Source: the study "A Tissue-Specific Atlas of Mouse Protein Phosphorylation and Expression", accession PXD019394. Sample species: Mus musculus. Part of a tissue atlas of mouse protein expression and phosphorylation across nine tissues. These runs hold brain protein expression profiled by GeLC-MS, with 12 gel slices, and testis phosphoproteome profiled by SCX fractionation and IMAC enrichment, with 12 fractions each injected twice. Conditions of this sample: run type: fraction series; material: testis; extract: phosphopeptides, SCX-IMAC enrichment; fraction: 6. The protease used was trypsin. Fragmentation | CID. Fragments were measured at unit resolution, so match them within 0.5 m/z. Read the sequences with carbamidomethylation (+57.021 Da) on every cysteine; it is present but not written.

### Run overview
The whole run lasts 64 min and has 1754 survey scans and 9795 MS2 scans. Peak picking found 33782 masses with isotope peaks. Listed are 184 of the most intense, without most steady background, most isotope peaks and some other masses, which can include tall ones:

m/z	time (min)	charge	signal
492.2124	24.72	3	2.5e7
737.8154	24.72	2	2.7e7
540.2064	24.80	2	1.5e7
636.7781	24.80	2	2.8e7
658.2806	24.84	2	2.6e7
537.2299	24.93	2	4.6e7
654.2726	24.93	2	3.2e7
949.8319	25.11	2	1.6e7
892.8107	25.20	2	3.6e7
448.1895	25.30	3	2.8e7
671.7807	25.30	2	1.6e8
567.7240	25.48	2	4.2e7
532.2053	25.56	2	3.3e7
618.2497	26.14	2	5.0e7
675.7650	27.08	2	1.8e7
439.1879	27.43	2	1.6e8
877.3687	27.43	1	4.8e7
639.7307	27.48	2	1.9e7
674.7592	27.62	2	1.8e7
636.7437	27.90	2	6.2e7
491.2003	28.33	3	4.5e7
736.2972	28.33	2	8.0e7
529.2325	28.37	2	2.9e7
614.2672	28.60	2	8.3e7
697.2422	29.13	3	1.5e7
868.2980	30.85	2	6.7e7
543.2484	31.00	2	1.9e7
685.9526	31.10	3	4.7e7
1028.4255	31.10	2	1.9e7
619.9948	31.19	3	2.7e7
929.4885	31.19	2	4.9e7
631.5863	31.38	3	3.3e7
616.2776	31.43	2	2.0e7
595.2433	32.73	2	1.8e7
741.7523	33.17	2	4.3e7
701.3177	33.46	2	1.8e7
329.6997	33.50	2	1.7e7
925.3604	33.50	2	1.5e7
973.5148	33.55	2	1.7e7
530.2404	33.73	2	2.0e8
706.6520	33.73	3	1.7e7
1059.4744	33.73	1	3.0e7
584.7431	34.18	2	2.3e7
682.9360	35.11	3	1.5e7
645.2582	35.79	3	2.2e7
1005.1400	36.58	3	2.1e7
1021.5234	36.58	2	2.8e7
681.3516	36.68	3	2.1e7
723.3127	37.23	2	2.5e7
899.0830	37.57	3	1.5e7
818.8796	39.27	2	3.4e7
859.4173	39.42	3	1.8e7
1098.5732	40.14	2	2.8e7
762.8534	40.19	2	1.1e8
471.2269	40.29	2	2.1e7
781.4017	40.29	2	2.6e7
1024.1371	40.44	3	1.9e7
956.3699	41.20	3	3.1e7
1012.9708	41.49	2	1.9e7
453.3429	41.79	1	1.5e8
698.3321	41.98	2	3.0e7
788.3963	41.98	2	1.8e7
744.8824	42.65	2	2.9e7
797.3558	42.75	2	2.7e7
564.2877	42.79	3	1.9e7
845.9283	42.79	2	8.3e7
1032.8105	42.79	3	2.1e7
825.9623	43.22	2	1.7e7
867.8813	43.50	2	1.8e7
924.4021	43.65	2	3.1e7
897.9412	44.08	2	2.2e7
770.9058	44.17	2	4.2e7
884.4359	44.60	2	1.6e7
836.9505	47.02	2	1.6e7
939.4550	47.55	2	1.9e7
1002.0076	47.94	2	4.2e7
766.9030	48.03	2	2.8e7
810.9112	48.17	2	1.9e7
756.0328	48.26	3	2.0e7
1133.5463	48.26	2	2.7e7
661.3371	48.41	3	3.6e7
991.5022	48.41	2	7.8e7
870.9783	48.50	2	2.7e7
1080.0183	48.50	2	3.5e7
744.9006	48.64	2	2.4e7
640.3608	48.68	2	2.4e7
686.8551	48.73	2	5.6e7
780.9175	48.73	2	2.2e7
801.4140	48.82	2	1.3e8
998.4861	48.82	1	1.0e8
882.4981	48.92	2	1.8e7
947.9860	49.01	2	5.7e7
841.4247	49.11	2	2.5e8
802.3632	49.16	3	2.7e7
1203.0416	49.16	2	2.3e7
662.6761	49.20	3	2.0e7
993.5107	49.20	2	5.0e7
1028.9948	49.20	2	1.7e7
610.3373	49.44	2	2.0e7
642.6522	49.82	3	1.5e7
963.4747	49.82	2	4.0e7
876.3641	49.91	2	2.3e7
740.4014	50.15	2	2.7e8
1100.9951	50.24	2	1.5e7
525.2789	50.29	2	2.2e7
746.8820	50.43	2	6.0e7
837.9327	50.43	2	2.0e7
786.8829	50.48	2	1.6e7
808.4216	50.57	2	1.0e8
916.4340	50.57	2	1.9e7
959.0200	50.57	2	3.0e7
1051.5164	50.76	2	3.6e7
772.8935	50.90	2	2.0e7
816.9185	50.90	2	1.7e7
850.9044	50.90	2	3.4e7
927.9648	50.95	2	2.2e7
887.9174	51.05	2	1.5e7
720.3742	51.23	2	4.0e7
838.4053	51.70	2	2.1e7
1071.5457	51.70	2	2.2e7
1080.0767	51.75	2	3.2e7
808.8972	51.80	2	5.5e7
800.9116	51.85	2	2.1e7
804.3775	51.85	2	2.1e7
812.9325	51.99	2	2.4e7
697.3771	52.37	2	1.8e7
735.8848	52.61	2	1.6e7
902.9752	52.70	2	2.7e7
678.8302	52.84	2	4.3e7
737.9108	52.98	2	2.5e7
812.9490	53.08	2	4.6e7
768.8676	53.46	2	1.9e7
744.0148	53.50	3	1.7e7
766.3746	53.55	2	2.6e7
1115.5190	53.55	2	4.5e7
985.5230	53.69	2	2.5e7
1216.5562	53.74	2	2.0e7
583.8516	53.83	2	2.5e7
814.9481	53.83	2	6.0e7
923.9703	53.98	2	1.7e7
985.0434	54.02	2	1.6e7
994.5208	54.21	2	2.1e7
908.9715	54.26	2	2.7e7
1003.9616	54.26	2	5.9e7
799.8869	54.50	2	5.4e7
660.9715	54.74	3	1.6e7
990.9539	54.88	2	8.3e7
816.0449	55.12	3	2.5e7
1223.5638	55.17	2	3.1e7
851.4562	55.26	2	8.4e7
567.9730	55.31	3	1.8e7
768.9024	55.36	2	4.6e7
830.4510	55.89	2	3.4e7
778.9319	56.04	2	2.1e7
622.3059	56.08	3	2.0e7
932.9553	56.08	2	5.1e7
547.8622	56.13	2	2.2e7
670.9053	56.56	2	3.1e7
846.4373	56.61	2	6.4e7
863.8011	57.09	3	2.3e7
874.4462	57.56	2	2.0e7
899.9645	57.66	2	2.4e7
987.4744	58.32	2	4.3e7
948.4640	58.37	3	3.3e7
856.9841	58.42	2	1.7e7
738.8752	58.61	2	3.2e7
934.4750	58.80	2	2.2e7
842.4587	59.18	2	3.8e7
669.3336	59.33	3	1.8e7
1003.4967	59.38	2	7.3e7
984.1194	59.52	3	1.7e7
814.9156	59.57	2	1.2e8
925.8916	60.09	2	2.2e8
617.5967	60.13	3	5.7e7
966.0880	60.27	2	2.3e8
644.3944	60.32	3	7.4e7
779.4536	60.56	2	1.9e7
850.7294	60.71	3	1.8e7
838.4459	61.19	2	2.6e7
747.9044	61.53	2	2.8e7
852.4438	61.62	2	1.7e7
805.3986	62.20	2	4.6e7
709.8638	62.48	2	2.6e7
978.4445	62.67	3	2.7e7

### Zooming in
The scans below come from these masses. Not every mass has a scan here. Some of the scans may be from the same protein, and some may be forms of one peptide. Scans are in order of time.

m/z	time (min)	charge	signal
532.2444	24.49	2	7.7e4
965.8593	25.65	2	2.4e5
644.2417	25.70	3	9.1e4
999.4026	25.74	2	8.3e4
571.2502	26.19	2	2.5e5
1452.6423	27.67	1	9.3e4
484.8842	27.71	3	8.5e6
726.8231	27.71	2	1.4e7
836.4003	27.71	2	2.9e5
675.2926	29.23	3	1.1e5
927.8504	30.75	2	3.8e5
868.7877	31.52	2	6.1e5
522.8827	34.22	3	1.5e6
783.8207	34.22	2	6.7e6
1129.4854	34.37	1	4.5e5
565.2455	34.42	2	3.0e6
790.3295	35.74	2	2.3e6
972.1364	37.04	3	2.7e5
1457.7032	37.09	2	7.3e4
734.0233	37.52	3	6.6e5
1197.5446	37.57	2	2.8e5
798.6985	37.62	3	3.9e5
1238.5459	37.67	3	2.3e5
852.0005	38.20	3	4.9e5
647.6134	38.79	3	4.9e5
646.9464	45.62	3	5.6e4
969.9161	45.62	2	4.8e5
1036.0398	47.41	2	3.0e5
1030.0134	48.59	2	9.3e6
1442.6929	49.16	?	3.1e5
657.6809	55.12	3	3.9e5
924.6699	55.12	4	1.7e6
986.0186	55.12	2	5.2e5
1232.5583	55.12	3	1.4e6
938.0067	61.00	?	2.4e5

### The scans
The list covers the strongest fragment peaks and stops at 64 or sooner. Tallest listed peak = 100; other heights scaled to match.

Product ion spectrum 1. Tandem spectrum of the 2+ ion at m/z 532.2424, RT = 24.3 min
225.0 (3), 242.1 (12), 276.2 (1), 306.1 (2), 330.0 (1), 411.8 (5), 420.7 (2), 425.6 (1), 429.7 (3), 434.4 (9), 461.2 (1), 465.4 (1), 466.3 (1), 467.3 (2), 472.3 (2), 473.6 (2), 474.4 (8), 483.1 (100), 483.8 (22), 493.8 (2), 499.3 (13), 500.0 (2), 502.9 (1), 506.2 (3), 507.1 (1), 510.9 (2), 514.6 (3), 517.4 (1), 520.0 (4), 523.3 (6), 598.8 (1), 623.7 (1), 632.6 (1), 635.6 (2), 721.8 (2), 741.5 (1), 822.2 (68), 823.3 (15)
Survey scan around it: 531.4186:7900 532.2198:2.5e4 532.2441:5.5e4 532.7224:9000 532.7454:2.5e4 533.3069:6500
Ions assigned: none made
Interpretation: no confident match

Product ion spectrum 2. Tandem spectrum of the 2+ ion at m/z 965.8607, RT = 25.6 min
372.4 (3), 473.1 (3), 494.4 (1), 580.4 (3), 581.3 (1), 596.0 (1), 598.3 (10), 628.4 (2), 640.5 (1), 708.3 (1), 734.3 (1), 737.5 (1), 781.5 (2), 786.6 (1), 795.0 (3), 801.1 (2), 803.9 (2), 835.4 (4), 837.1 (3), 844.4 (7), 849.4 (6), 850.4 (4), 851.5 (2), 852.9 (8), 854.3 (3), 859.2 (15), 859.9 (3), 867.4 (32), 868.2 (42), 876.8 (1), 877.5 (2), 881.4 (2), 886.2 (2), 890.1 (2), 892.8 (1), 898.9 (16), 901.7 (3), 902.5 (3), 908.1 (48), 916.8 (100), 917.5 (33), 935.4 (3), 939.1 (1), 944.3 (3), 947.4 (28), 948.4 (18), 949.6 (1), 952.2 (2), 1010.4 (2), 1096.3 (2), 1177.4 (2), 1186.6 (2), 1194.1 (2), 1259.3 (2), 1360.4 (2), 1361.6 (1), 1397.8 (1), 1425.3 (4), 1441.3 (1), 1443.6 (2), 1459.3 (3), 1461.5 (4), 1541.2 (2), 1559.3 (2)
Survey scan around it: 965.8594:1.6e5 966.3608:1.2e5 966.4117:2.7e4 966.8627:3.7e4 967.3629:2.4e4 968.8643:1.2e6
Ions assigned: y3 372.4, b5 473.1, b15 1559.3, y10-H2O^2 580.4, y15-H2O^2 835.4, y16-H3PO4^2 852.9, b10-H3PO4 952.2, b12-H3PO4 1096.3, b13-H3PO4 1259.3, b15-H3PO4 1461.5, prec-H3PO4^2 916.8
Interpretation: GADNDGS[+79.9663]GS[+79.9663]ESGYTTPKK [high, 85%]
Protein: FMR1-interacting protein NUFIP2 (Nufip2, Q5F2E7)

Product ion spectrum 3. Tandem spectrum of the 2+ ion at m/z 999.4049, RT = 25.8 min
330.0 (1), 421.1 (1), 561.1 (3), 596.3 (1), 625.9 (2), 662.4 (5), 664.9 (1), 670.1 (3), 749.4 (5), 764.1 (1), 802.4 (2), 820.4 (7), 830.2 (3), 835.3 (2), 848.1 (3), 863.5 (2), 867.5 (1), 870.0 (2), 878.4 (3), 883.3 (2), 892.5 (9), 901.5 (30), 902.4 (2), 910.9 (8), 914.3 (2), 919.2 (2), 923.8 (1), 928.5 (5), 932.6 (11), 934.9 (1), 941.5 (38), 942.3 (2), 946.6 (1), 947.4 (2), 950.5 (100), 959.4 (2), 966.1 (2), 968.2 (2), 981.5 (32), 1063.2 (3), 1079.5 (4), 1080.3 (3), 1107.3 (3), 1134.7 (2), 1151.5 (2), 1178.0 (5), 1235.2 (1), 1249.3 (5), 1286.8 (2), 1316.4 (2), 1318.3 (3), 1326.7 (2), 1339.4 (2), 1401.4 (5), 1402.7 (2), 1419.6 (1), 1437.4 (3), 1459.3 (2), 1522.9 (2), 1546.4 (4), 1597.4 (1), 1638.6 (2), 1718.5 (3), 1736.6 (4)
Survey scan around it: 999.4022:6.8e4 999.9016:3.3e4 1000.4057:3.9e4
Ions assigned: y5 561.1, y6 662.4, y7 749.4, y8 820.4, y11 1134.7, y15 1546.4, b9 1079.5, b11 1249.3, b13 1437.4, b16 1736.6, y8-H2O 802.4, y9-H2O 901.5, b8-H3PO4 867.5, b8-H2O 947.4, b9-H3PO4 981.5, b11-H3PO4 1151.5, b13-H3PO4 1339.4, b16-H3PO4 1638.6, b16-H2O 1718.5, b17-H3PO4^2 863.5, prec-H3PO4^2 950.5
Interpretation: RQS[+79.9663]SGS[+79.9663]TTNVASTPSDSR [low, 50%] / RQSS[+79.9663]GS[+79.9663]TTNVASTPSDSR [very low, 25%] / RQS[+79.9663]SGST[+79.9663]TNVASTPSDSR [very low, 5%] / RQS[+79.9663]S[+79.9663]GSTTNVASTPSDSR [very low, 5%]
Protein: CLIP-associating protein 1 (Clasp1, A0A087WNW8)

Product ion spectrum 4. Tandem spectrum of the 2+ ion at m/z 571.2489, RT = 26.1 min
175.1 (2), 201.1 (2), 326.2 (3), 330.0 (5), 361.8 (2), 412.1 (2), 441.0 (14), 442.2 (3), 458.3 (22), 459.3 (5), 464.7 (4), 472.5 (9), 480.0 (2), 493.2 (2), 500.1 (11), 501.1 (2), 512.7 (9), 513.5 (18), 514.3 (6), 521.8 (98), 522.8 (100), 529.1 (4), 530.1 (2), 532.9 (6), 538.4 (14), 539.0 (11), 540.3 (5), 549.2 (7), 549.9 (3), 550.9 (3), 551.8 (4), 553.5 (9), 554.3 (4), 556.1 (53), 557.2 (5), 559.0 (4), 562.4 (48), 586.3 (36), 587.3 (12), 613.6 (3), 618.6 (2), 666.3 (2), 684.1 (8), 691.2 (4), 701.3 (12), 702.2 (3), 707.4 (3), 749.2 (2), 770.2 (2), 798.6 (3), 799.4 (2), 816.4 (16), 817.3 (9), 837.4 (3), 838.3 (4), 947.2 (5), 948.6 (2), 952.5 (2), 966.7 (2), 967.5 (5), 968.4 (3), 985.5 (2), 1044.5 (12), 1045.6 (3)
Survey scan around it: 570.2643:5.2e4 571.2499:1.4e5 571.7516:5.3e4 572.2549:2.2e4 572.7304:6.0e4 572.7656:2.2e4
Ions assigned: y1 175.1, y4 458.3, y5 586.3, y6 701.3, y7 816.4, y9 1044.5, y9^2 522.8, b3 326.2, b4 441.0, b5 556.1, b8 838.3, b9 967.5, b6-H2O 666.3, prec-H2O^2 562.4, b4 isotope 442.2, y4 isotope 459.3, b5 isotope 557.2, y5 isotope 587.3, y6 isotope 702.2, y7 isotope 817.3, b9 isotope 968.4, y9 isotope 1045.6
Interpretation: PPMDDQPGER [very high, 99%]
Protein: Rab GTPase-activating protein 1 (Rabgap1, A2AWA9)

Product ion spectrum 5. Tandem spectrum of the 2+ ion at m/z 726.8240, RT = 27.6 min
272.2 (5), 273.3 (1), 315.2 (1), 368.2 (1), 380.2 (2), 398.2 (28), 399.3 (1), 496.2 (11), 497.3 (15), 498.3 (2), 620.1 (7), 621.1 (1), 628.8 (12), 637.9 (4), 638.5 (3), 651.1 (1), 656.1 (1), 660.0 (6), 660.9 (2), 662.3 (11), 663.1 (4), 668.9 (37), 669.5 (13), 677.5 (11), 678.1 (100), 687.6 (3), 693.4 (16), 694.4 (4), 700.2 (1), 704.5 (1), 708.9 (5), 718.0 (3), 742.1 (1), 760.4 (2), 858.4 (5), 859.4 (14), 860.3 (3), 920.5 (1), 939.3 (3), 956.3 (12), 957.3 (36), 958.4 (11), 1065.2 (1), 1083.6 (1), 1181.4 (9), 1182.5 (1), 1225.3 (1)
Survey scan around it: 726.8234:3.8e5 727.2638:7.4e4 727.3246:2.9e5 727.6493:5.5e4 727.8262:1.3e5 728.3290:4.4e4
Ions assigned: y2 272.2, y4 497.3, y6 693.4, y8 957.3, b4 496.2, b8 956.3, b10 1181.4, y8-H3PO4 859.4, b4-H3PO4 398.2, b6-H3PO4 662.3, b8-H3PO4 858.4, b10-H3PO4 1083.6, prec-H3PO4^2 678.1, prec-H2O^2 718.0, b4-H3PO4 isotope 399.3, y4 isotope 498.3, y6 isotope 694.4, y8 isotope 958.4, b10 isotope 1182.5
Interpretation: ARST[+79.9663]PS[+79.9663]PVPQPR [high, 90%] / ARS[+79.9663]TPS[+79.9663]PVPQPR [very low, 5%]
Protein: Histone-lysine N-methyltransferase, H3 lysine-79 specific (Dot1l, H9LAN6)

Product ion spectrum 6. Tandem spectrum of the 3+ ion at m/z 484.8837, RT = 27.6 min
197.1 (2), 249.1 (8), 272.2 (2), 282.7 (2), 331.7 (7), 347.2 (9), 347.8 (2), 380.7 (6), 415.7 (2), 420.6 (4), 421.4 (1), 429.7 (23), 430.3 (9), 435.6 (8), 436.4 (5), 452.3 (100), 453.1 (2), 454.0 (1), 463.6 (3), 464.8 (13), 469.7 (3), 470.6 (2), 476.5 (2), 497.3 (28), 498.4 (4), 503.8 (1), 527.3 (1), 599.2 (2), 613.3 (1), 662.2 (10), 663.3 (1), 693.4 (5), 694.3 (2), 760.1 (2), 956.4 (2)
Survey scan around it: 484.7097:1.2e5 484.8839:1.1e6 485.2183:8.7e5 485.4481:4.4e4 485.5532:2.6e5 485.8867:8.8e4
Ions assigned: y2 272.2, y4 497.3, y4^2 249.1, y6 693.4, y6^2 347.2, b8 956.4, b6-H3PO4 662.2, b6-H3PO4^2 331.7, b8-H2O^2 469.7, b7^2 or b8-H3PO4^2 429.7, prec-H3PO4^3 452.3, y4 isotope 498.4, b6-H3PO4 isotope 663.3, y6 isotope 694.3
Interpretation: ARS[+79.9663]T[+79.9663]PSPVPQPR [low, 40%] / ARST[+79.9663]PS[+79.9663]PVPQPR [very low, 35%] / ARS[+79.9663]TPS[+79.9663]PVPQPR [very low, 20%]
Protein: Histone-lysine N-methyltransferase, H3 lysine-79 specific (Dot1l, H9LAN6)

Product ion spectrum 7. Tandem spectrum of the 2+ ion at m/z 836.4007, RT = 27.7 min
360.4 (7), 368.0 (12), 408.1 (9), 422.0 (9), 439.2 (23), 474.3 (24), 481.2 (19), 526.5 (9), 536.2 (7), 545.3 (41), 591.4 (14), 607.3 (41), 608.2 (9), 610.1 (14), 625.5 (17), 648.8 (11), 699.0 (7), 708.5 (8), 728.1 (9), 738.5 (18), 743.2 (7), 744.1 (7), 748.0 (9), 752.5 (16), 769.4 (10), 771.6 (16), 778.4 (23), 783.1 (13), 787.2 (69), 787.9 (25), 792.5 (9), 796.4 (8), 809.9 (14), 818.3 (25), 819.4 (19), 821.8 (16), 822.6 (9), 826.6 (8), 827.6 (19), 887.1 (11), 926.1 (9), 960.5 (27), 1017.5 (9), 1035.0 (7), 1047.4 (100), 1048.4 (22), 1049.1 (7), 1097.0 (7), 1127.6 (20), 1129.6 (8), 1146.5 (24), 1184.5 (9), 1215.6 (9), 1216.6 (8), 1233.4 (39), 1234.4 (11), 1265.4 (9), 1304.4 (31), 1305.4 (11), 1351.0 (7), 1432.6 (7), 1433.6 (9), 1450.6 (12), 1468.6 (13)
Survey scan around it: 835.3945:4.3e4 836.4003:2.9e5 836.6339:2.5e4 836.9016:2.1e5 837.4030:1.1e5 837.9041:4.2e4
Ions assigned: y4 360.4, y6 474.3, y7 545.3, y11 960.5, y12 1047.4, y13 1146.5, y14 1233.4, y15 1304.4, y16 1432.6, y17^2 752.5, y18^2 787.9, b4 368.0, b5 439.2, b7 625.5, b9 826.6, b12 1127.6, b17 1468.6, y13-NH3 1129.6, y14-H2O 1215.6, y17-H2O^2 743.2, b5-NH3 422.0, b7-H2O 607.3, b17-H2O 1450.6, prec-H2O^2 827.6, y12 isotope 1048.4, y14 isotope 1234.4, y15 isotope 1305.4
Interpretation: PAAQASVSNGEDAGGGVGK [very high, 99%]
Protein: Ubiquitin domain-containing protein UBFD1 (Ubfd1, Q78JW9)

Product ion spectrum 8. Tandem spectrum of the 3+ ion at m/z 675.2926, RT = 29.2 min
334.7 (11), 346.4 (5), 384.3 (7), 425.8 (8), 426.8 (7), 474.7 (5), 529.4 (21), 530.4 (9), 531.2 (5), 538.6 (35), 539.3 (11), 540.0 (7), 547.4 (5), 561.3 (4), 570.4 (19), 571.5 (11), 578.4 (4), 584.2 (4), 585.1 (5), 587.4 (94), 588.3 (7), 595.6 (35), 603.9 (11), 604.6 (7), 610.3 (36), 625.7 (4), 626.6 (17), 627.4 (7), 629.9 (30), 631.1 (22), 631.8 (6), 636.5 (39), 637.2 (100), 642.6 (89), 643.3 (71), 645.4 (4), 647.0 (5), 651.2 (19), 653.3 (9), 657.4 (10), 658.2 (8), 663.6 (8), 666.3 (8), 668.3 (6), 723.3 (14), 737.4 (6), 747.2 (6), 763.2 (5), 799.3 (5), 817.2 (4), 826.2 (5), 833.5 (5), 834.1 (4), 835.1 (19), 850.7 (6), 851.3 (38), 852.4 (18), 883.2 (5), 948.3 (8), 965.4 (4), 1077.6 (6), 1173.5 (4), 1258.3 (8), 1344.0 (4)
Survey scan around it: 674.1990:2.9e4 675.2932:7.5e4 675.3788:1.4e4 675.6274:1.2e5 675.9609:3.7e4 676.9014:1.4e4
Ions assigned: y6 668.3, y6^2 334.7, y7 835.1, y10 1173.5, y10^2 587.4, b6 723.3, b7 851.3, b10^2 595.6, y6-H3PO4 570.4, y7-H3PO4 737.4, y7-H2O 817.2, y8-H3PO4^2 425.8, y12-H3PO4^2 666.3, b11-H3PO4^2 629.9, y9^2 or b9^2 538.6, y11^2 or y6-NH3 651.2, y8 or b8 948.3, prec-H3PO4^3 642.6, b7 isotope 852.4
Interpretation: LEQHSQQPQLS[+79.9663]PATS[+79.9663]GR [low, 60%] / LEQHSQQPQLS[+79.9663]PAT[+79.9663]SGR [low, 40%]
Protein: Torsin-1A-interacting protein 1 (Tor1aip1, Q921T2)

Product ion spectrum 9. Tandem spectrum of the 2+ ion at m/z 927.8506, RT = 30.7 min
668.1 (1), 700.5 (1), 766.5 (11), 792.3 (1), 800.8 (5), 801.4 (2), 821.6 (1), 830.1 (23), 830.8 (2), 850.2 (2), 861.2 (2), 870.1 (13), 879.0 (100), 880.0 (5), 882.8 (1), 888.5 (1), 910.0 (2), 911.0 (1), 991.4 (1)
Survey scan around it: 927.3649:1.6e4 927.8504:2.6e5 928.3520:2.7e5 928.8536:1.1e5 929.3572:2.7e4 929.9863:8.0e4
Ions assigned: y12^2 766.5, y13-H3PO4^2 800.8, b8-H3PO4 801.4, prec-H3PO4^2 879.0
Interpretation: GVS[+79.9663]DEDTDEEKET[+79.9663]LK [very low, 35%] / GVS[+79.9663]DEDT[+79.9663]DEEKETLK [very low, 20%]
Protein: Rab GTPase-activating protein 1 (Rabgap1, A2AWA9), if the peptide is right

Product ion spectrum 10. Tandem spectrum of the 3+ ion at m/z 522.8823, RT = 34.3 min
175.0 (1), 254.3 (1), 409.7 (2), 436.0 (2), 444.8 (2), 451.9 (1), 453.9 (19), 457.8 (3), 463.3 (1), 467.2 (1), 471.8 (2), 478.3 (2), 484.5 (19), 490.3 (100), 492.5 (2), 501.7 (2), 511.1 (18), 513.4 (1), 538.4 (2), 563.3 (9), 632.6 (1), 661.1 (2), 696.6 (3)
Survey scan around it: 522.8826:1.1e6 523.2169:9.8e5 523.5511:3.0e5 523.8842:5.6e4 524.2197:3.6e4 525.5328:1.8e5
Ions assigned: y8^2 453.9, b5 661.1, b5-H3PO4 563.3, prec-H3PO4^3 490.3
Interpretation: RGS[+79.9663]LS[+79.9663]PPSSAYER [high, 95%]
Protein: Histone-lysine N-methyltransferase SETD2 (Setd2, E9Q5F9)

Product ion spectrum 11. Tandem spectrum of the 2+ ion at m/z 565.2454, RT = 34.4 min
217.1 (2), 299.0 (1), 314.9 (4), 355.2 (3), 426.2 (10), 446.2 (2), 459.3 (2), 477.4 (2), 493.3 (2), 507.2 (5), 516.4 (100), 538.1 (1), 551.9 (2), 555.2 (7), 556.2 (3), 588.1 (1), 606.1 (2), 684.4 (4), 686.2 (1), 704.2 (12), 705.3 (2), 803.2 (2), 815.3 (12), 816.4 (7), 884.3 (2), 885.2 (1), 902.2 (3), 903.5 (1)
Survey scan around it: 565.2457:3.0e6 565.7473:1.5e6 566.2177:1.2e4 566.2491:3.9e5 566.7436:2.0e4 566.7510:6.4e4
Ions assigned: y2 314.9, y3 446.2, y5 704.2, y7 902.2, b4 426.2, b5 555.2, b6 684.4, b7 815.3, y2-H3PO4 217.1, y5-H3PO4 606.1, prec-H3PO4^2 516.4, b7 isotope 816.4
Interpretation: VKVVEEMS[+79.9663]E [very high, 99%]
Protein: H/ACA ribonucleoprotein complex subunit DKC1 (Dkc1, Q9ESX5)

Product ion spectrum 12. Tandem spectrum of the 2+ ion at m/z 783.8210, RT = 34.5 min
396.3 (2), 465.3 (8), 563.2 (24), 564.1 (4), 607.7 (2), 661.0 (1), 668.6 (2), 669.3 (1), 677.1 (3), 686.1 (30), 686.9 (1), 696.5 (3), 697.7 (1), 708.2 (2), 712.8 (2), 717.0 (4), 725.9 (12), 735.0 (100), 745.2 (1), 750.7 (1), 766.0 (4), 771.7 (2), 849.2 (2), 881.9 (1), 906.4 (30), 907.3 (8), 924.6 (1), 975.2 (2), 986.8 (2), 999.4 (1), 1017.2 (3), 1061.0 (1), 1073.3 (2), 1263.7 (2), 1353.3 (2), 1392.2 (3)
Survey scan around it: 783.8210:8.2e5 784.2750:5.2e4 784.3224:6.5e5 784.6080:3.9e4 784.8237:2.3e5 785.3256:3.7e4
Ions assigned: y8 906.4, y11 1353.3, y11^2 677.1, b4-H3PO4 396.3, b5-H3PO4 563.2, prec-H3PO4^2 735.0, b5-H3PO4 isotope 564.1, y8 isotope 907.3
Interpretation: RGS[+79.9663]LS[+79.9663]PPSSAYER [very high, 99%]
Protein: Histone-lysine N-methyltransferase SETD2 (Setd2, E9Q5F9)

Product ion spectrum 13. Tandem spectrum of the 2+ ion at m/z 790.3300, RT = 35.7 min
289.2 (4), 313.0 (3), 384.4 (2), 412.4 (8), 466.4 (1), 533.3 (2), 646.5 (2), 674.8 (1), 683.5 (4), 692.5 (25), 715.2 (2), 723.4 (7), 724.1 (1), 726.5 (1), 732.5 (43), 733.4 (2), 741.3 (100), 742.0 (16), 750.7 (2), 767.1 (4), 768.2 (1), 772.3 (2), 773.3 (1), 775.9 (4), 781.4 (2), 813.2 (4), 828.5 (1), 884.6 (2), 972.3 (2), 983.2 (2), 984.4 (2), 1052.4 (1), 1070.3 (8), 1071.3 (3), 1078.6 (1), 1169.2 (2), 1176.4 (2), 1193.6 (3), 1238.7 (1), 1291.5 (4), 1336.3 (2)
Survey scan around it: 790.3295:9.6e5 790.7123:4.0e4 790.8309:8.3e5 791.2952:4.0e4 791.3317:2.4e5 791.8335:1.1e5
Ions assigned: y2 289.2, y4 533.3, y6 813.2, y9 1070.3, y11 1336.3, b7 767.1, b10 1176.4, b11 1291.5, y7-H3PO4 828.5, y9-H3PO4 972.3, b3-H3PO4 313.0, b4-H3PO4 412.4, b11-H3PO4 1193.6, prec-H3PO4^2 741.3, b7 isotope 768.2
Interpretation: RSS[+79.9663]VSGIS[+79.9663]LEDNR [moderate, 70%] / RS[+79.9663]SVSGIS[+79.9663]LEDNR [very low, 25%]
Protein: PDZ and LIM domain protein 4 (Pdlim4, P70271)

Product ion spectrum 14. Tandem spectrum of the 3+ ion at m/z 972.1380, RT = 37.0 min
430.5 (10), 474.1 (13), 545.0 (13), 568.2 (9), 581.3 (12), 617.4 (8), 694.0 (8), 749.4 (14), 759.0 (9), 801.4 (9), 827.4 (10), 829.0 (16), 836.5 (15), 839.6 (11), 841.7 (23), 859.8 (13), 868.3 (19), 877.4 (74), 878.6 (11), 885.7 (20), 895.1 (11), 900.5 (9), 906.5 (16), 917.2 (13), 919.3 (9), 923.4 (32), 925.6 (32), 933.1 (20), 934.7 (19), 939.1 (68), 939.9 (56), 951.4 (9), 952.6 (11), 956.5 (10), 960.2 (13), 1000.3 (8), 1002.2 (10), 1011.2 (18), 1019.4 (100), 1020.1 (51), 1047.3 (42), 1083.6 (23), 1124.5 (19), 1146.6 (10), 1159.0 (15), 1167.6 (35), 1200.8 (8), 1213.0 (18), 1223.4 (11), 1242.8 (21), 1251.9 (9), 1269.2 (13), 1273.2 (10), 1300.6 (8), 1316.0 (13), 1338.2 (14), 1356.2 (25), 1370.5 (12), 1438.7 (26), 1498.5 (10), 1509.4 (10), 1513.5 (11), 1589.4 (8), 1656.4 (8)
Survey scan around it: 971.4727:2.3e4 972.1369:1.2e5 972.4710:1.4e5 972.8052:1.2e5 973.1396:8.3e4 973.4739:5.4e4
Relative to scan 7, the neutral mass is about 1242.61 Da heavier. Shared peaks include scan 7's y6, y12 and y13.
Ions assigned: y6 474.1, y12 1047.3, y13 1146.6, y14^2 617.4, y19^2 836.5, y23^2 1019.4, y24^2 1083.6, y26^2 1167.6, y28^2 1251.9, y29^2 1316.0, b6 581.3, b8 749.4, b9 877.4, b18^2 841.7, b20^2 934.7, b30^2 1356.2, b10-H2O 956.5, b20-H2O^2 925.6, b28-H2O^2 1269.2, b9 isotope 878.6
Interpretation: GNLQPAPAQPPGDPAAQASVSNGEDAGGGVGK [high, 90%]
Protein: Ubiquitin domain-containing protein UBFD1 (Ubfd1, Q78JW9)

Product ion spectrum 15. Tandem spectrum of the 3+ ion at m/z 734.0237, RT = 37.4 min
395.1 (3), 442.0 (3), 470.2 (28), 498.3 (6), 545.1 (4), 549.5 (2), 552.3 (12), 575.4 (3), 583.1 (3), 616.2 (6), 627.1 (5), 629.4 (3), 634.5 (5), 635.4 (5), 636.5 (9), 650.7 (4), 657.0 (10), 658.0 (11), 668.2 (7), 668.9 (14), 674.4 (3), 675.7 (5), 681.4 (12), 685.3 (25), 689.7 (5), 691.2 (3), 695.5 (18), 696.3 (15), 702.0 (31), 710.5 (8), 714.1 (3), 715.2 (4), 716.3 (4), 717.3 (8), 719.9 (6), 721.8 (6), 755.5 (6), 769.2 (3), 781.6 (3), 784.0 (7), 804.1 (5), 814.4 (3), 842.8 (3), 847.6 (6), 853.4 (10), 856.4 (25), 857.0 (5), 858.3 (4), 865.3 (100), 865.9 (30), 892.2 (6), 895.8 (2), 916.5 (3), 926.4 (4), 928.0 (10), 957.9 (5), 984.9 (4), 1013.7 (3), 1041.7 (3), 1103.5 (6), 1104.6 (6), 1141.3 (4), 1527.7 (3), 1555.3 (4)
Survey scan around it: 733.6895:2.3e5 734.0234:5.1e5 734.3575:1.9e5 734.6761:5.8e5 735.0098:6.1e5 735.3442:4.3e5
Ions assigned: y5 575.4, y10 1103.5, y10^2 552.3, y13^2 717.3, y14^2 781.6, y16^2 865.3, b5 470.2, y16-H2O^2 856.4, a9 853.4
Interpretation: AVEGIPAQDSQPENTSAELSR picked at isotope +1 [moderate, 80%]
Protein: TRAF-type zinc finger domain-containing protein 1 (Trafd1, Q3UDK1), if the peptide is right

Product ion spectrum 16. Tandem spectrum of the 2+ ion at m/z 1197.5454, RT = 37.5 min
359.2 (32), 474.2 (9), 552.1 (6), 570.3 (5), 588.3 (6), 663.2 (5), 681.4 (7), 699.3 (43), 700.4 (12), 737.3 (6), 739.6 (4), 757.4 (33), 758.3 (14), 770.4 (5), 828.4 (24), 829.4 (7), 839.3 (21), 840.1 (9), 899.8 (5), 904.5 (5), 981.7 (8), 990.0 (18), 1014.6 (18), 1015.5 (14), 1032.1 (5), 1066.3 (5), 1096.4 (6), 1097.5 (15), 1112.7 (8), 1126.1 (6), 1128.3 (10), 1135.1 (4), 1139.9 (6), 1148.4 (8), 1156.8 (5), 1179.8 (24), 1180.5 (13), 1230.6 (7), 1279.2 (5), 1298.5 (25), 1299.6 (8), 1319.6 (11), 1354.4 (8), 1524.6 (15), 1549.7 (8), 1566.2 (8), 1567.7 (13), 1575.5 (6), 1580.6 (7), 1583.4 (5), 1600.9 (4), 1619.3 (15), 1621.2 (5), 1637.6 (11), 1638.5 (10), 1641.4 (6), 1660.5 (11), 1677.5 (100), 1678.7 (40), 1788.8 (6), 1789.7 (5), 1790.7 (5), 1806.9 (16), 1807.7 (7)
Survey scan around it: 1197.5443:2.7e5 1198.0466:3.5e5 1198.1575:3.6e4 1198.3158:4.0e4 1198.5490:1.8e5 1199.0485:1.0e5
Ions assigned: y3 359.2, y4 474.2, y7 757.4, y8 828.4, y10 1014.6, y11 1128.3, y13 1298.5, y16 1580.6, y17 1677.5, y17^2 839.3, y18 1806.9, y20^2 990.0, b7 588.3, b12 1096.4, b18 1637.6, y7-H2O 739.6, y18-H2O 1788.8, b7-H2O 570.3, b8-H2O 699.3, b17-NH3 1549.7, y7 isotope 758.3, y8 isotope 829.4, y10 isotope 1015.5, y13 isotope 1299.6, b18 isotope 1638.5, y18-H2O isotope 1789.7
Interpretation: SGIGTGDEPGPQGLNGEAGPEDPSR [very high, 99%]
Protein: Protein phosphatase 1G (Ppm1g, Q61074)

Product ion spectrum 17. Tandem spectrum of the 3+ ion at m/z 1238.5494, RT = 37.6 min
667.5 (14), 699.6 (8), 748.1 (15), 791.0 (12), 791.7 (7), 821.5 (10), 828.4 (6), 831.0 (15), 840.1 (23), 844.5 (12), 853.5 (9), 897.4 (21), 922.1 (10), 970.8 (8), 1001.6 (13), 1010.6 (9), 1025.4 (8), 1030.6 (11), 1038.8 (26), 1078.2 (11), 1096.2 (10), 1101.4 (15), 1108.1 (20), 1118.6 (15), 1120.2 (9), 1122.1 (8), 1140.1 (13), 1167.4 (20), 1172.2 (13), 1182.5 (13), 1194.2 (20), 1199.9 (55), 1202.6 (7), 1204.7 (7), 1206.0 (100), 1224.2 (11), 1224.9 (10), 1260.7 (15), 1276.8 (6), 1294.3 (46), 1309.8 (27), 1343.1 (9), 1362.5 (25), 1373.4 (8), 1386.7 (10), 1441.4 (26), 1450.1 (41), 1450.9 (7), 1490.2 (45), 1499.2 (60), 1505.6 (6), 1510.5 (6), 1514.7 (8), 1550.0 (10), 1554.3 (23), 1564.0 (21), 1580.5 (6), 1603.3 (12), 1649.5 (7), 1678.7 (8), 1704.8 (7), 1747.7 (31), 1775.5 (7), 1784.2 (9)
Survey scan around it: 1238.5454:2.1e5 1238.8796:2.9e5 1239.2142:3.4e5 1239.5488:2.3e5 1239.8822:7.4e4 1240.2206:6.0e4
Ions assigned: y8 844.5, y13^2 748.1, y15 1678.7, y15^2 840.1, y16^2 897.4, y19^2 1038.8, y22^2 1167.4, y23^2 1224.9, y25^2 1309.8, y29^2 1499.2, b36^2 1784.2, y18-H2O^2 1001.6, y22-H3PO4^2 1118.6, y25-H3PO4^2 1260.7, y29-H2O^2 1490.2, y30-H3PO4^2 1514.7, b15-H2O 1362.5, b27-H3PO4^2 1294.3, b28-H3PO4^2 1343.1, b29-H3PO4^2 1386.7, y18^2 or y10-H2O 1010.6, b24-H2O^2 or y33-H3PO4^3 1101.4, y29-H3PO4^2 or y28^2 1450.1, y30^2 or b31^2 1564.0, prec-H3PO4^3 1206.0
Interpretation: SGIGTGDEPGPQGLNGEAGPEDPSRET[+79.9663]PSQENGPTAK [low, 60%] / SGIGTGDEPGPQGLNGEAGPEDPSRETPS[+79.9663]QENGPTAK [very low, 15%] / SGIGTGDEPGPQGLNGEAGPEDPS[+79.9663]RETPSQENGPTAK [very low, 10%] / SGIGTGDEPGPQGLNGEAGPEDPSRETPSQENGPT[+79.9663]AK [very low, 10%]
Protein: Protein phosphatase 1G (Ppm1g, Q61074)

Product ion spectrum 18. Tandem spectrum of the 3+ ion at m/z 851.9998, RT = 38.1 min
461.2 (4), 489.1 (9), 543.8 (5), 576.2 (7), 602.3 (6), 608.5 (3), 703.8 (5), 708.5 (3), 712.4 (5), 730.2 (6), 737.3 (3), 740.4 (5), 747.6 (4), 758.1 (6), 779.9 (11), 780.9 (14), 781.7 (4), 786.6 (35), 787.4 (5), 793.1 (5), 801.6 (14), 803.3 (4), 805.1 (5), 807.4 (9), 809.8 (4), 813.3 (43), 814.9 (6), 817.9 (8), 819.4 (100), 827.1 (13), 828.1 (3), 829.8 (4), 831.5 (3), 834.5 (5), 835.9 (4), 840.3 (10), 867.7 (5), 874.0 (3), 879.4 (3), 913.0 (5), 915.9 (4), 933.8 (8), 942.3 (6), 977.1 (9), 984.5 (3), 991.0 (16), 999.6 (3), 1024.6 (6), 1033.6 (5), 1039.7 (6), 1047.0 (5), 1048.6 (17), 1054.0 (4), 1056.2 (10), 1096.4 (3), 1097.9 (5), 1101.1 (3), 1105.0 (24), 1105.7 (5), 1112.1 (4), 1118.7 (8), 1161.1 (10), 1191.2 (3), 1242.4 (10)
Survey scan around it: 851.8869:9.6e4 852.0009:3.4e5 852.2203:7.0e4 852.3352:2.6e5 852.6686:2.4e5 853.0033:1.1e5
Ions assigned: y4 489.1, y5 602.3, y6 730.2, y15^2 933.8, y16^2 991.0, y18^2 1105.0, y19^3 779.9, b16^2 977.1, y14-H3PO4^2 801.6, y18-H3PO4^2 1056.2, b17-H3PO4^2 984.5, a7 827.1, y17^2 or b18-H3PO4^2 1048.6, prec-H3PO4^3 819.4
Interpretation: SEELDNS[+79.9663]SS[+79.9663]DDEDKLQIQEGR [low, 50%] / SEELDNS[+79.9663]S[+79.9663]SDDEDKLQIQEGR [very low, 30%] / SEELDNSS[+79.9663]S[+79.9663]DDEDKLQIQEGR [very low, 20%]
Protein: Probable helicase senataxin (Setx, A2AKX3)

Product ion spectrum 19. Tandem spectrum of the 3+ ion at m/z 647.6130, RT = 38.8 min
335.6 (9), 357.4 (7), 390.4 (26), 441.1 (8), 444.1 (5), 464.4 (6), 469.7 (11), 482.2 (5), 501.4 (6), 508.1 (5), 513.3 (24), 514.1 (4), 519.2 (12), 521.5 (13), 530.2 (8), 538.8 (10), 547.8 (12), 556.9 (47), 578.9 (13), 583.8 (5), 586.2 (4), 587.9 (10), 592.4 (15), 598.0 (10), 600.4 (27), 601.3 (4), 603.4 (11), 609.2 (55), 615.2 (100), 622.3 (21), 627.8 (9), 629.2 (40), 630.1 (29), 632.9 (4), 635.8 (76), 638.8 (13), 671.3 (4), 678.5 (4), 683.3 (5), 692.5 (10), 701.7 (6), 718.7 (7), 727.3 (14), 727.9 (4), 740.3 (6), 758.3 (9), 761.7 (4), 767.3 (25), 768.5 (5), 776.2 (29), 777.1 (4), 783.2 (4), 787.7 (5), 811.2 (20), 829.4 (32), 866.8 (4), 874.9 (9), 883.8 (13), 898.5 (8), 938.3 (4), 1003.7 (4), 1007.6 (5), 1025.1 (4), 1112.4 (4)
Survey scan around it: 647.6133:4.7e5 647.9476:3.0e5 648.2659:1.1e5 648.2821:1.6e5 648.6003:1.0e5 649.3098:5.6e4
Ions assigned: y3 390.4, y5 600.4, y6 767.3, y8 938.3, y8^2 469.7, y9^2 513.3, y10 1112.4, y10^2 556.9, y11^2 592.4, y13^2 692.5, b6 758.3, b7 829.4, b11^2 587.9, b14^2 776.2, b16^2 883.8, y9-H3PO4^2 464.4, y10-H2O^2 547.8, b6-H2O 740.3, b8-H2O 898.5, b11-H3PO4^2 538.8, b11-H2O^2 578.9, b12-H3PO4^2 622.3, b14-H3PO4^2 727.3, prec-H3PO4^3 615.2, y5 isotope 601.3
Interpretation: SRS[+79.9663]FSLASSGNS[+79.9663]PISQR [low, 55%] / SRSFS[+79.9663]LASSGNS[+79.9663]PISQR [very low, 30%] / S[+79.9663]RSFSLASSGNS[+79.9663]PISQR [very low, 15%]
Protein: Oxysterol-binding protein-related protein 11 (Osbpl11, Q8CI95)

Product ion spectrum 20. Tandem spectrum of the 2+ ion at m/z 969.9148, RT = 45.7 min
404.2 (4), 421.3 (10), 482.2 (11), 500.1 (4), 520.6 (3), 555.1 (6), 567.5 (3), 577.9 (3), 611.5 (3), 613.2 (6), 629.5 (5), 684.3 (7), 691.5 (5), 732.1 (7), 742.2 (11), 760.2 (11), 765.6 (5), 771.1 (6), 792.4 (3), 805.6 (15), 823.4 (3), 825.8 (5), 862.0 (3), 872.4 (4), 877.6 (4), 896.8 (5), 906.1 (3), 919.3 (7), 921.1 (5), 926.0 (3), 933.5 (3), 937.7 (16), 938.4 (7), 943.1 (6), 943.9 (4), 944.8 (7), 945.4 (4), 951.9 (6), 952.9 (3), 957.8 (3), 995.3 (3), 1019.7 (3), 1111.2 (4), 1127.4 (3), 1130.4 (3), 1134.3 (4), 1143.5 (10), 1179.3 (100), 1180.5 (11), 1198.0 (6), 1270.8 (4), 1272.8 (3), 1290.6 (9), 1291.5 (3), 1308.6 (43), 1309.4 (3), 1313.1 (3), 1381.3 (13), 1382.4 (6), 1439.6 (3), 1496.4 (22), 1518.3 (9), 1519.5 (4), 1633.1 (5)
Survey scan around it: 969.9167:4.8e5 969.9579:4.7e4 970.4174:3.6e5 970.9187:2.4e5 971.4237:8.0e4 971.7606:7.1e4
Ions assigned: y3 421.3, y7 938.4, y8 995.3, y10 1179.3, y11 1308.6, y12 1439.6, y13 1496.4, y14^2 805.6, y15^2 862.0, b5 500.1, b7 760.2, b11 1130.4, b12 1290.6, y3-NH3 404.2, y6-NH3 792.4, b5-H2O 482.2, b6-H2O 613.2, b7-H2O 742.2, y10 isotope 1180.5, y11 isotope 1309.4
Interpretation: SELLGMEPSGECEVDMR [very high, 99%]
Protein: Vesicle transport protein USE1 (Use1, Q9CQ56)

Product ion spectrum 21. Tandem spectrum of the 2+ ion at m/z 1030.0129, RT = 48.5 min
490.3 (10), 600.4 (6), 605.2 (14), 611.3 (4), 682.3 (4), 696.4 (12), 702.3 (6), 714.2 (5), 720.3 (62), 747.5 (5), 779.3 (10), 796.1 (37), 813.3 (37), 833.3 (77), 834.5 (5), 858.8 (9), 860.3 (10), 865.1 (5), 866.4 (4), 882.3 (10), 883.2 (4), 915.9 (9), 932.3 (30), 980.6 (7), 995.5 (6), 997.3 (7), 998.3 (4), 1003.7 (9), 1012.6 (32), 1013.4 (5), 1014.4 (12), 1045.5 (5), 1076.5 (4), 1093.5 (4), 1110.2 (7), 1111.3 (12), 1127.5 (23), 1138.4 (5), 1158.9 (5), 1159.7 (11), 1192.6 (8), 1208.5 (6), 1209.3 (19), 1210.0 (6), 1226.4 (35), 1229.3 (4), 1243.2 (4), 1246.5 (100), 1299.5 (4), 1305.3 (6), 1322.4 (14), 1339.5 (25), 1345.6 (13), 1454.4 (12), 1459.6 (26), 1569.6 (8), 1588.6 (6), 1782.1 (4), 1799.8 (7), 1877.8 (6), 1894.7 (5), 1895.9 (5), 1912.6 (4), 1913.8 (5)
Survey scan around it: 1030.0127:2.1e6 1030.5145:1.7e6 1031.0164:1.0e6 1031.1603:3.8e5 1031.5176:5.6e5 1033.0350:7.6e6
Ions assigned: y4 490.3, y5 605.2, y6 720.3, y7 833.3, y8 932.3, y9 1045.5, y10 1159.7, y11 1246.5, y12 1345.6, y13 1459.6, y15^2 858.8, y16^2 915.9, y17^2 980.6, b5 600.4, b6 714.2, b7 813.3, b9 1014.4, b10 1127.5, b11 1226.4, b12 1339.5, b14 1569.6, b16 1799.8, y6-H2O 702.3, b7-NH3 796.1, b8-H2O 882.3, b9-NH3 997.3, b11-H2O 1208.5, b17-H2O 1894.7, y7 isotope 834.5, b9-NH3 isotope 998.3
Interpretation: VENQENVSNLVIDDTELK [very high, 99%]
Protein: Adenylyl cyclase-associated protein 1 (Cap1, P40124)

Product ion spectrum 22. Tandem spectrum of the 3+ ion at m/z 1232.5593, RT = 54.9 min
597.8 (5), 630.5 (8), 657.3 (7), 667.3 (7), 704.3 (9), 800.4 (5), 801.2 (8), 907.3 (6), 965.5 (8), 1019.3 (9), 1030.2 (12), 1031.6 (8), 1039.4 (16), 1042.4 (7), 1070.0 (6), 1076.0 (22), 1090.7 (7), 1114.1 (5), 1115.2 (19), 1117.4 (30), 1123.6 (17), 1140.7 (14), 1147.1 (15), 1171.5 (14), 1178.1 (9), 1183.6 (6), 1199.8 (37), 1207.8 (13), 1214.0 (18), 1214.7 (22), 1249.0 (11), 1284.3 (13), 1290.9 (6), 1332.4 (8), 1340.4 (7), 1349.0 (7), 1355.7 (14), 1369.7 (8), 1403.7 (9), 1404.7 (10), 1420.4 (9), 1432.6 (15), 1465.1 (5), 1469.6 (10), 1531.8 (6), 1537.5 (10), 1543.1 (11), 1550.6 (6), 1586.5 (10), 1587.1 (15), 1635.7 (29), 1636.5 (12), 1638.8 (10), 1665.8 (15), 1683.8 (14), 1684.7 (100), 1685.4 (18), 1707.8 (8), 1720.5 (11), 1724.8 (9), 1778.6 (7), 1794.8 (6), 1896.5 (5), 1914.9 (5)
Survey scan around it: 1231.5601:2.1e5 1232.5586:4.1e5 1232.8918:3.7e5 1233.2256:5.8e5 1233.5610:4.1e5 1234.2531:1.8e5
Ions assigned: y8 704.3, y11 1019.3, y22^2 1114.1, y26^2 1249.0, y28^2 1349.0, y31^2 1543.1, y34^2 1684.7, y34^3 1123.6, y35^2 1720.5, b29^2 1403.7, b30^2 1432.6, y20-H3PO4^2 965.5, y23-H2O^2 1140.7, b37-H3PO4^2 1683.8, y30^2 or b17 1469.6, y32^2 or y33-H3PO4^2 1587.1
Interpretation: GGAAAPVSFLQEAGAAAAQARLS[+79.9663]DEEGAEGEGGTGEAGR [very high, 99%]
Protein: PNMA family member 6E (Pnma6e, A0A140LIU8)

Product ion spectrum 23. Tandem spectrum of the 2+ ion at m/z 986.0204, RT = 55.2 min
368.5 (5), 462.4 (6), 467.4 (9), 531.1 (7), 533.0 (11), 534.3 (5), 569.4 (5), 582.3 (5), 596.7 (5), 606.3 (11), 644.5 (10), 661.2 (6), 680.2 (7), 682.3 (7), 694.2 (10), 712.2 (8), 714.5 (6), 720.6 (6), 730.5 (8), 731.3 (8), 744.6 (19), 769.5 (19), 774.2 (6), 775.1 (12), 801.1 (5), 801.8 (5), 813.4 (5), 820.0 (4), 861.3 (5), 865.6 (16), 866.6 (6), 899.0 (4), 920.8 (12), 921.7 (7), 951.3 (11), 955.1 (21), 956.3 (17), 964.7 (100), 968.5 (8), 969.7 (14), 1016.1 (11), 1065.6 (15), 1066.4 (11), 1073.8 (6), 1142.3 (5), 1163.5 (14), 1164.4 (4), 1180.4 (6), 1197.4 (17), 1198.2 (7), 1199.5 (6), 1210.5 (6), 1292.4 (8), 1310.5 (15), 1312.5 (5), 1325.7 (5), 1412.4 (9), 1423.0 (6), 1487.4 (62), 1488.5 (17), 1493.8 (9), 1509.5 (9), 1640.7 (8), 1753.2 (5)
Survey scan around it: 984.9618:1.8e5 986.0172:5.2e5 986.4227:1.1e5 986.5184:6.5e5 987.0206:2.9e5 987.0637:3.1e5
Ions assigned: y6 682.3, y7 769.5, y9 955.1, y11 1197.4, y12 1310.5, y14 1509.5, y17^2 920.8, b5 533.0, b6 661.2, b7 774.2, b9 1016.1, b15 1640.7, y11-NH3 1180.4, y12-H2O 1292.4
Interpretation: [+43.0058]-SALFAQINQGESITHALK [high, 85%]
Protein: Adenylyl cyclase-associated protein 1 (Cap1, P40124)

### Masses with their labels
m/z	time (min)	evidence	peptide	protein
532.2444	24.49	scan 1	unlabelled	-
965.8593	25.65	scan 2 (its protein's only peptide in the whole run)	GADNDGS[+79.9663]GS[+79.9663]ESGYTTPKK	Nufip2 (rests on one peptide)
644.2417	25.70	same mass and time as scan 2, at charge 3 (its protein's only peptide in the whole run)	GADNDGS[+79.9663]GS[+79.9663]ESGYTTPKK	Nufip2 (rests on one peptide)
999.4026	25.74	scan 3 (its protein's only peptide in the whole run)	RQS[+79.9663]SGS[+79.9663]TTNVASTPSDSR (site uncertain)	Clasp1 (rests on one peptide)
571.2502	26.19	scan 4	PPMDDQPGER	Rabgap1
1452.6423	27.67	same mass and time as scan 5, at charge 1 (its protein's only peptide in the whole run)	ARST[+79.9663]PS[+79.9663]PVPQPR (site uncertain)	Dot1l (rests on one peptide)
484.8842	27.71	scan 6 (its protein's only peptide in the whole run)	ARS[+79.9663]T[+79.9663]PSPVPQPR (site uncertain)	Dot1l (rests on one peptide)
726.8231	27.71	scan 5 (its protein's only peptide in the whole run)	ARST[+79.9663]PS[+79.9663]PVPQPR (site uncertain)	Dot1l (rests on one peptide)
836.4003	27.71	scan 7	PAAQASVSNGEDAGGGVGK	Ubfd1
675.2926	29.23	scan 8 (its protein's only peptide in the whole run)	LEQHSQQPQLS[+79.9663]PATS[+79.9663]GR (site uncertain)	Tor1aip1 (rests on one peptide)
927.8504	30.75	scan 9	GVS[+79.9663]DEDTDEEKET[+79.9663]LK (only a guess)	Rabgap1, if the peptide is right
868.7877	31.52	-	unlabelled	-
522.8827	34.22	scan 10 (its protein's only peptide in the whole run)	RGS[+79.9663]LS[+79.9663]PPSSAYER	Setd2 (rests on one peptide)
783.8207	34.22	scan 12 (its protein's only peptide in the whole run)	RGS[+79.9663]LS[+79.9663]PPSSAYER	Setd2 (rests on one peptide)
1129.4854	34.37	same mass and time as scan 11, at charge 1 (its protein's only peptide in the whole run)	VKVVEEMS[+79.9663]E	Dkc1 (rests on one peptide)
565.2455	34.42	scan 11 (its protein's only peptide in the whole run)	VKVVEEMS[+79.9663]E	Dkc1 (rests on one peptide)
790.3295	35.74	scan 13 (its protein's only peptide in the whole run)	RSS[+79.9663]VSGIS[+79.9663]LEDNR (site uncertain)	Pdlim4 (rests on one peptide)
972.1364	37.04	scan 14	GNLQPAPAQPPGDPAAQASVSNGEDAGGGVGK	Ubfd1
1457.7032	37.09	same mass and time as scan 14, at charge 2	GNLQPAPAQPPGDPAAQASVSNGEDAGGGVGK	Ubfd1
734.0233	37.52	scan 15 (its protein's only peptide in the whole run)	AVEGIPAQDSQPENTSAELSR picked at isotope +1 (uncertain)	Trafd1, if the peptide is right (rests on one peptide)
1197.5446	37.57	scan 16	SGIGTGDEPGPQGLNGEAGPEDPSR	Ppm1g
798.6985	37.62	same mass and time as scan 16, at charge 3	SGIGTGDEPGPQGLNGEAGPEDPSR	Ppm1g
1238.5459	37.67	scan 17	SGIGTGDEPGPQGLNGEAGPEDPSRET[+79.9663]PSQENGPTAK (site uncertain)	Ppm1g
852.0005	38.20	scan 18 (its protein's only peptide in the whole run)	SEELDNS[+79.9663]SS[+79.9663]DDEDKLQIQEGR (site uncertain)	Setx (rests on one peptide)
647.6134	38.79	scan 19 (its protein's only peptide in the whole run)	SRS[+79.9663]FSLASSGNS[+79.9663]PISQR (site uncertain)	Osbpl11 (rests on one peptide)
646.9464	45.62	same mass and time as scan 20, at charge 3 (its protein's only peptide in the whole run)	SELLGMEPSGECEVDMR	Use1 (rests on one peptide)
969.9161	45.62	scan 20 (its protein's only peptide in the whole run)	SELLGMEPSGECEVDMR	Use1 (rests on one peptide)
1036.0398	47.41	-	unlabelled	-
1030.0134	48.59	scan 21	VENQENVSNLVIDDTELK	Cap1
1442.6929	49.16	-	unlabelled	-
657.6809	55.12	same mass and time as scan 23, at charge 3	[+43.0058]-SALFAQINQGESITHALK	Cap1
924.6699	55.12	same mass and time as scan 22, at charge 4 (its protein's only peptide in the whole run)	GGAAAPVSFLQEAGAAAAQARLS[+79.9663]DEEGAEGEGGTGEAGR	Pnma6e (rests on one peptide)
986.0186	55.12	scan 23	[+43.0058]-SALFAQINQGESITHALK	Cap1
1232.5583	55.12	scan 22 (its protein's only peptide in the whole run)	GGAAAPVSFLQEAGAAAAQARLS[+79.9663]DEEGAEGEGGTGEAGR	Pnma6e (rests on one peptide)
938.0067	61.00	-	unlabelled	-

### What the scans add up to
- Scans 7 and 14: 2 peptides of Ubiquitin domain-containing protein UBFD1 (Ubfd1, Q78JW9). These scans cover residues 111-142 of its 368 residues.
- Scans 16 and 17: 2 peptides of Protein phosphatase 1G (Ppm1g, Q61074). These scans cover residues 173-209 of its 542 residues.
- Scans 21 and 23: 2 peptides of Adenylyl cyclase-associated protein 1 (Cap1, P40124). These scans cover residues 254-271 and 330-347 of its 474 residues.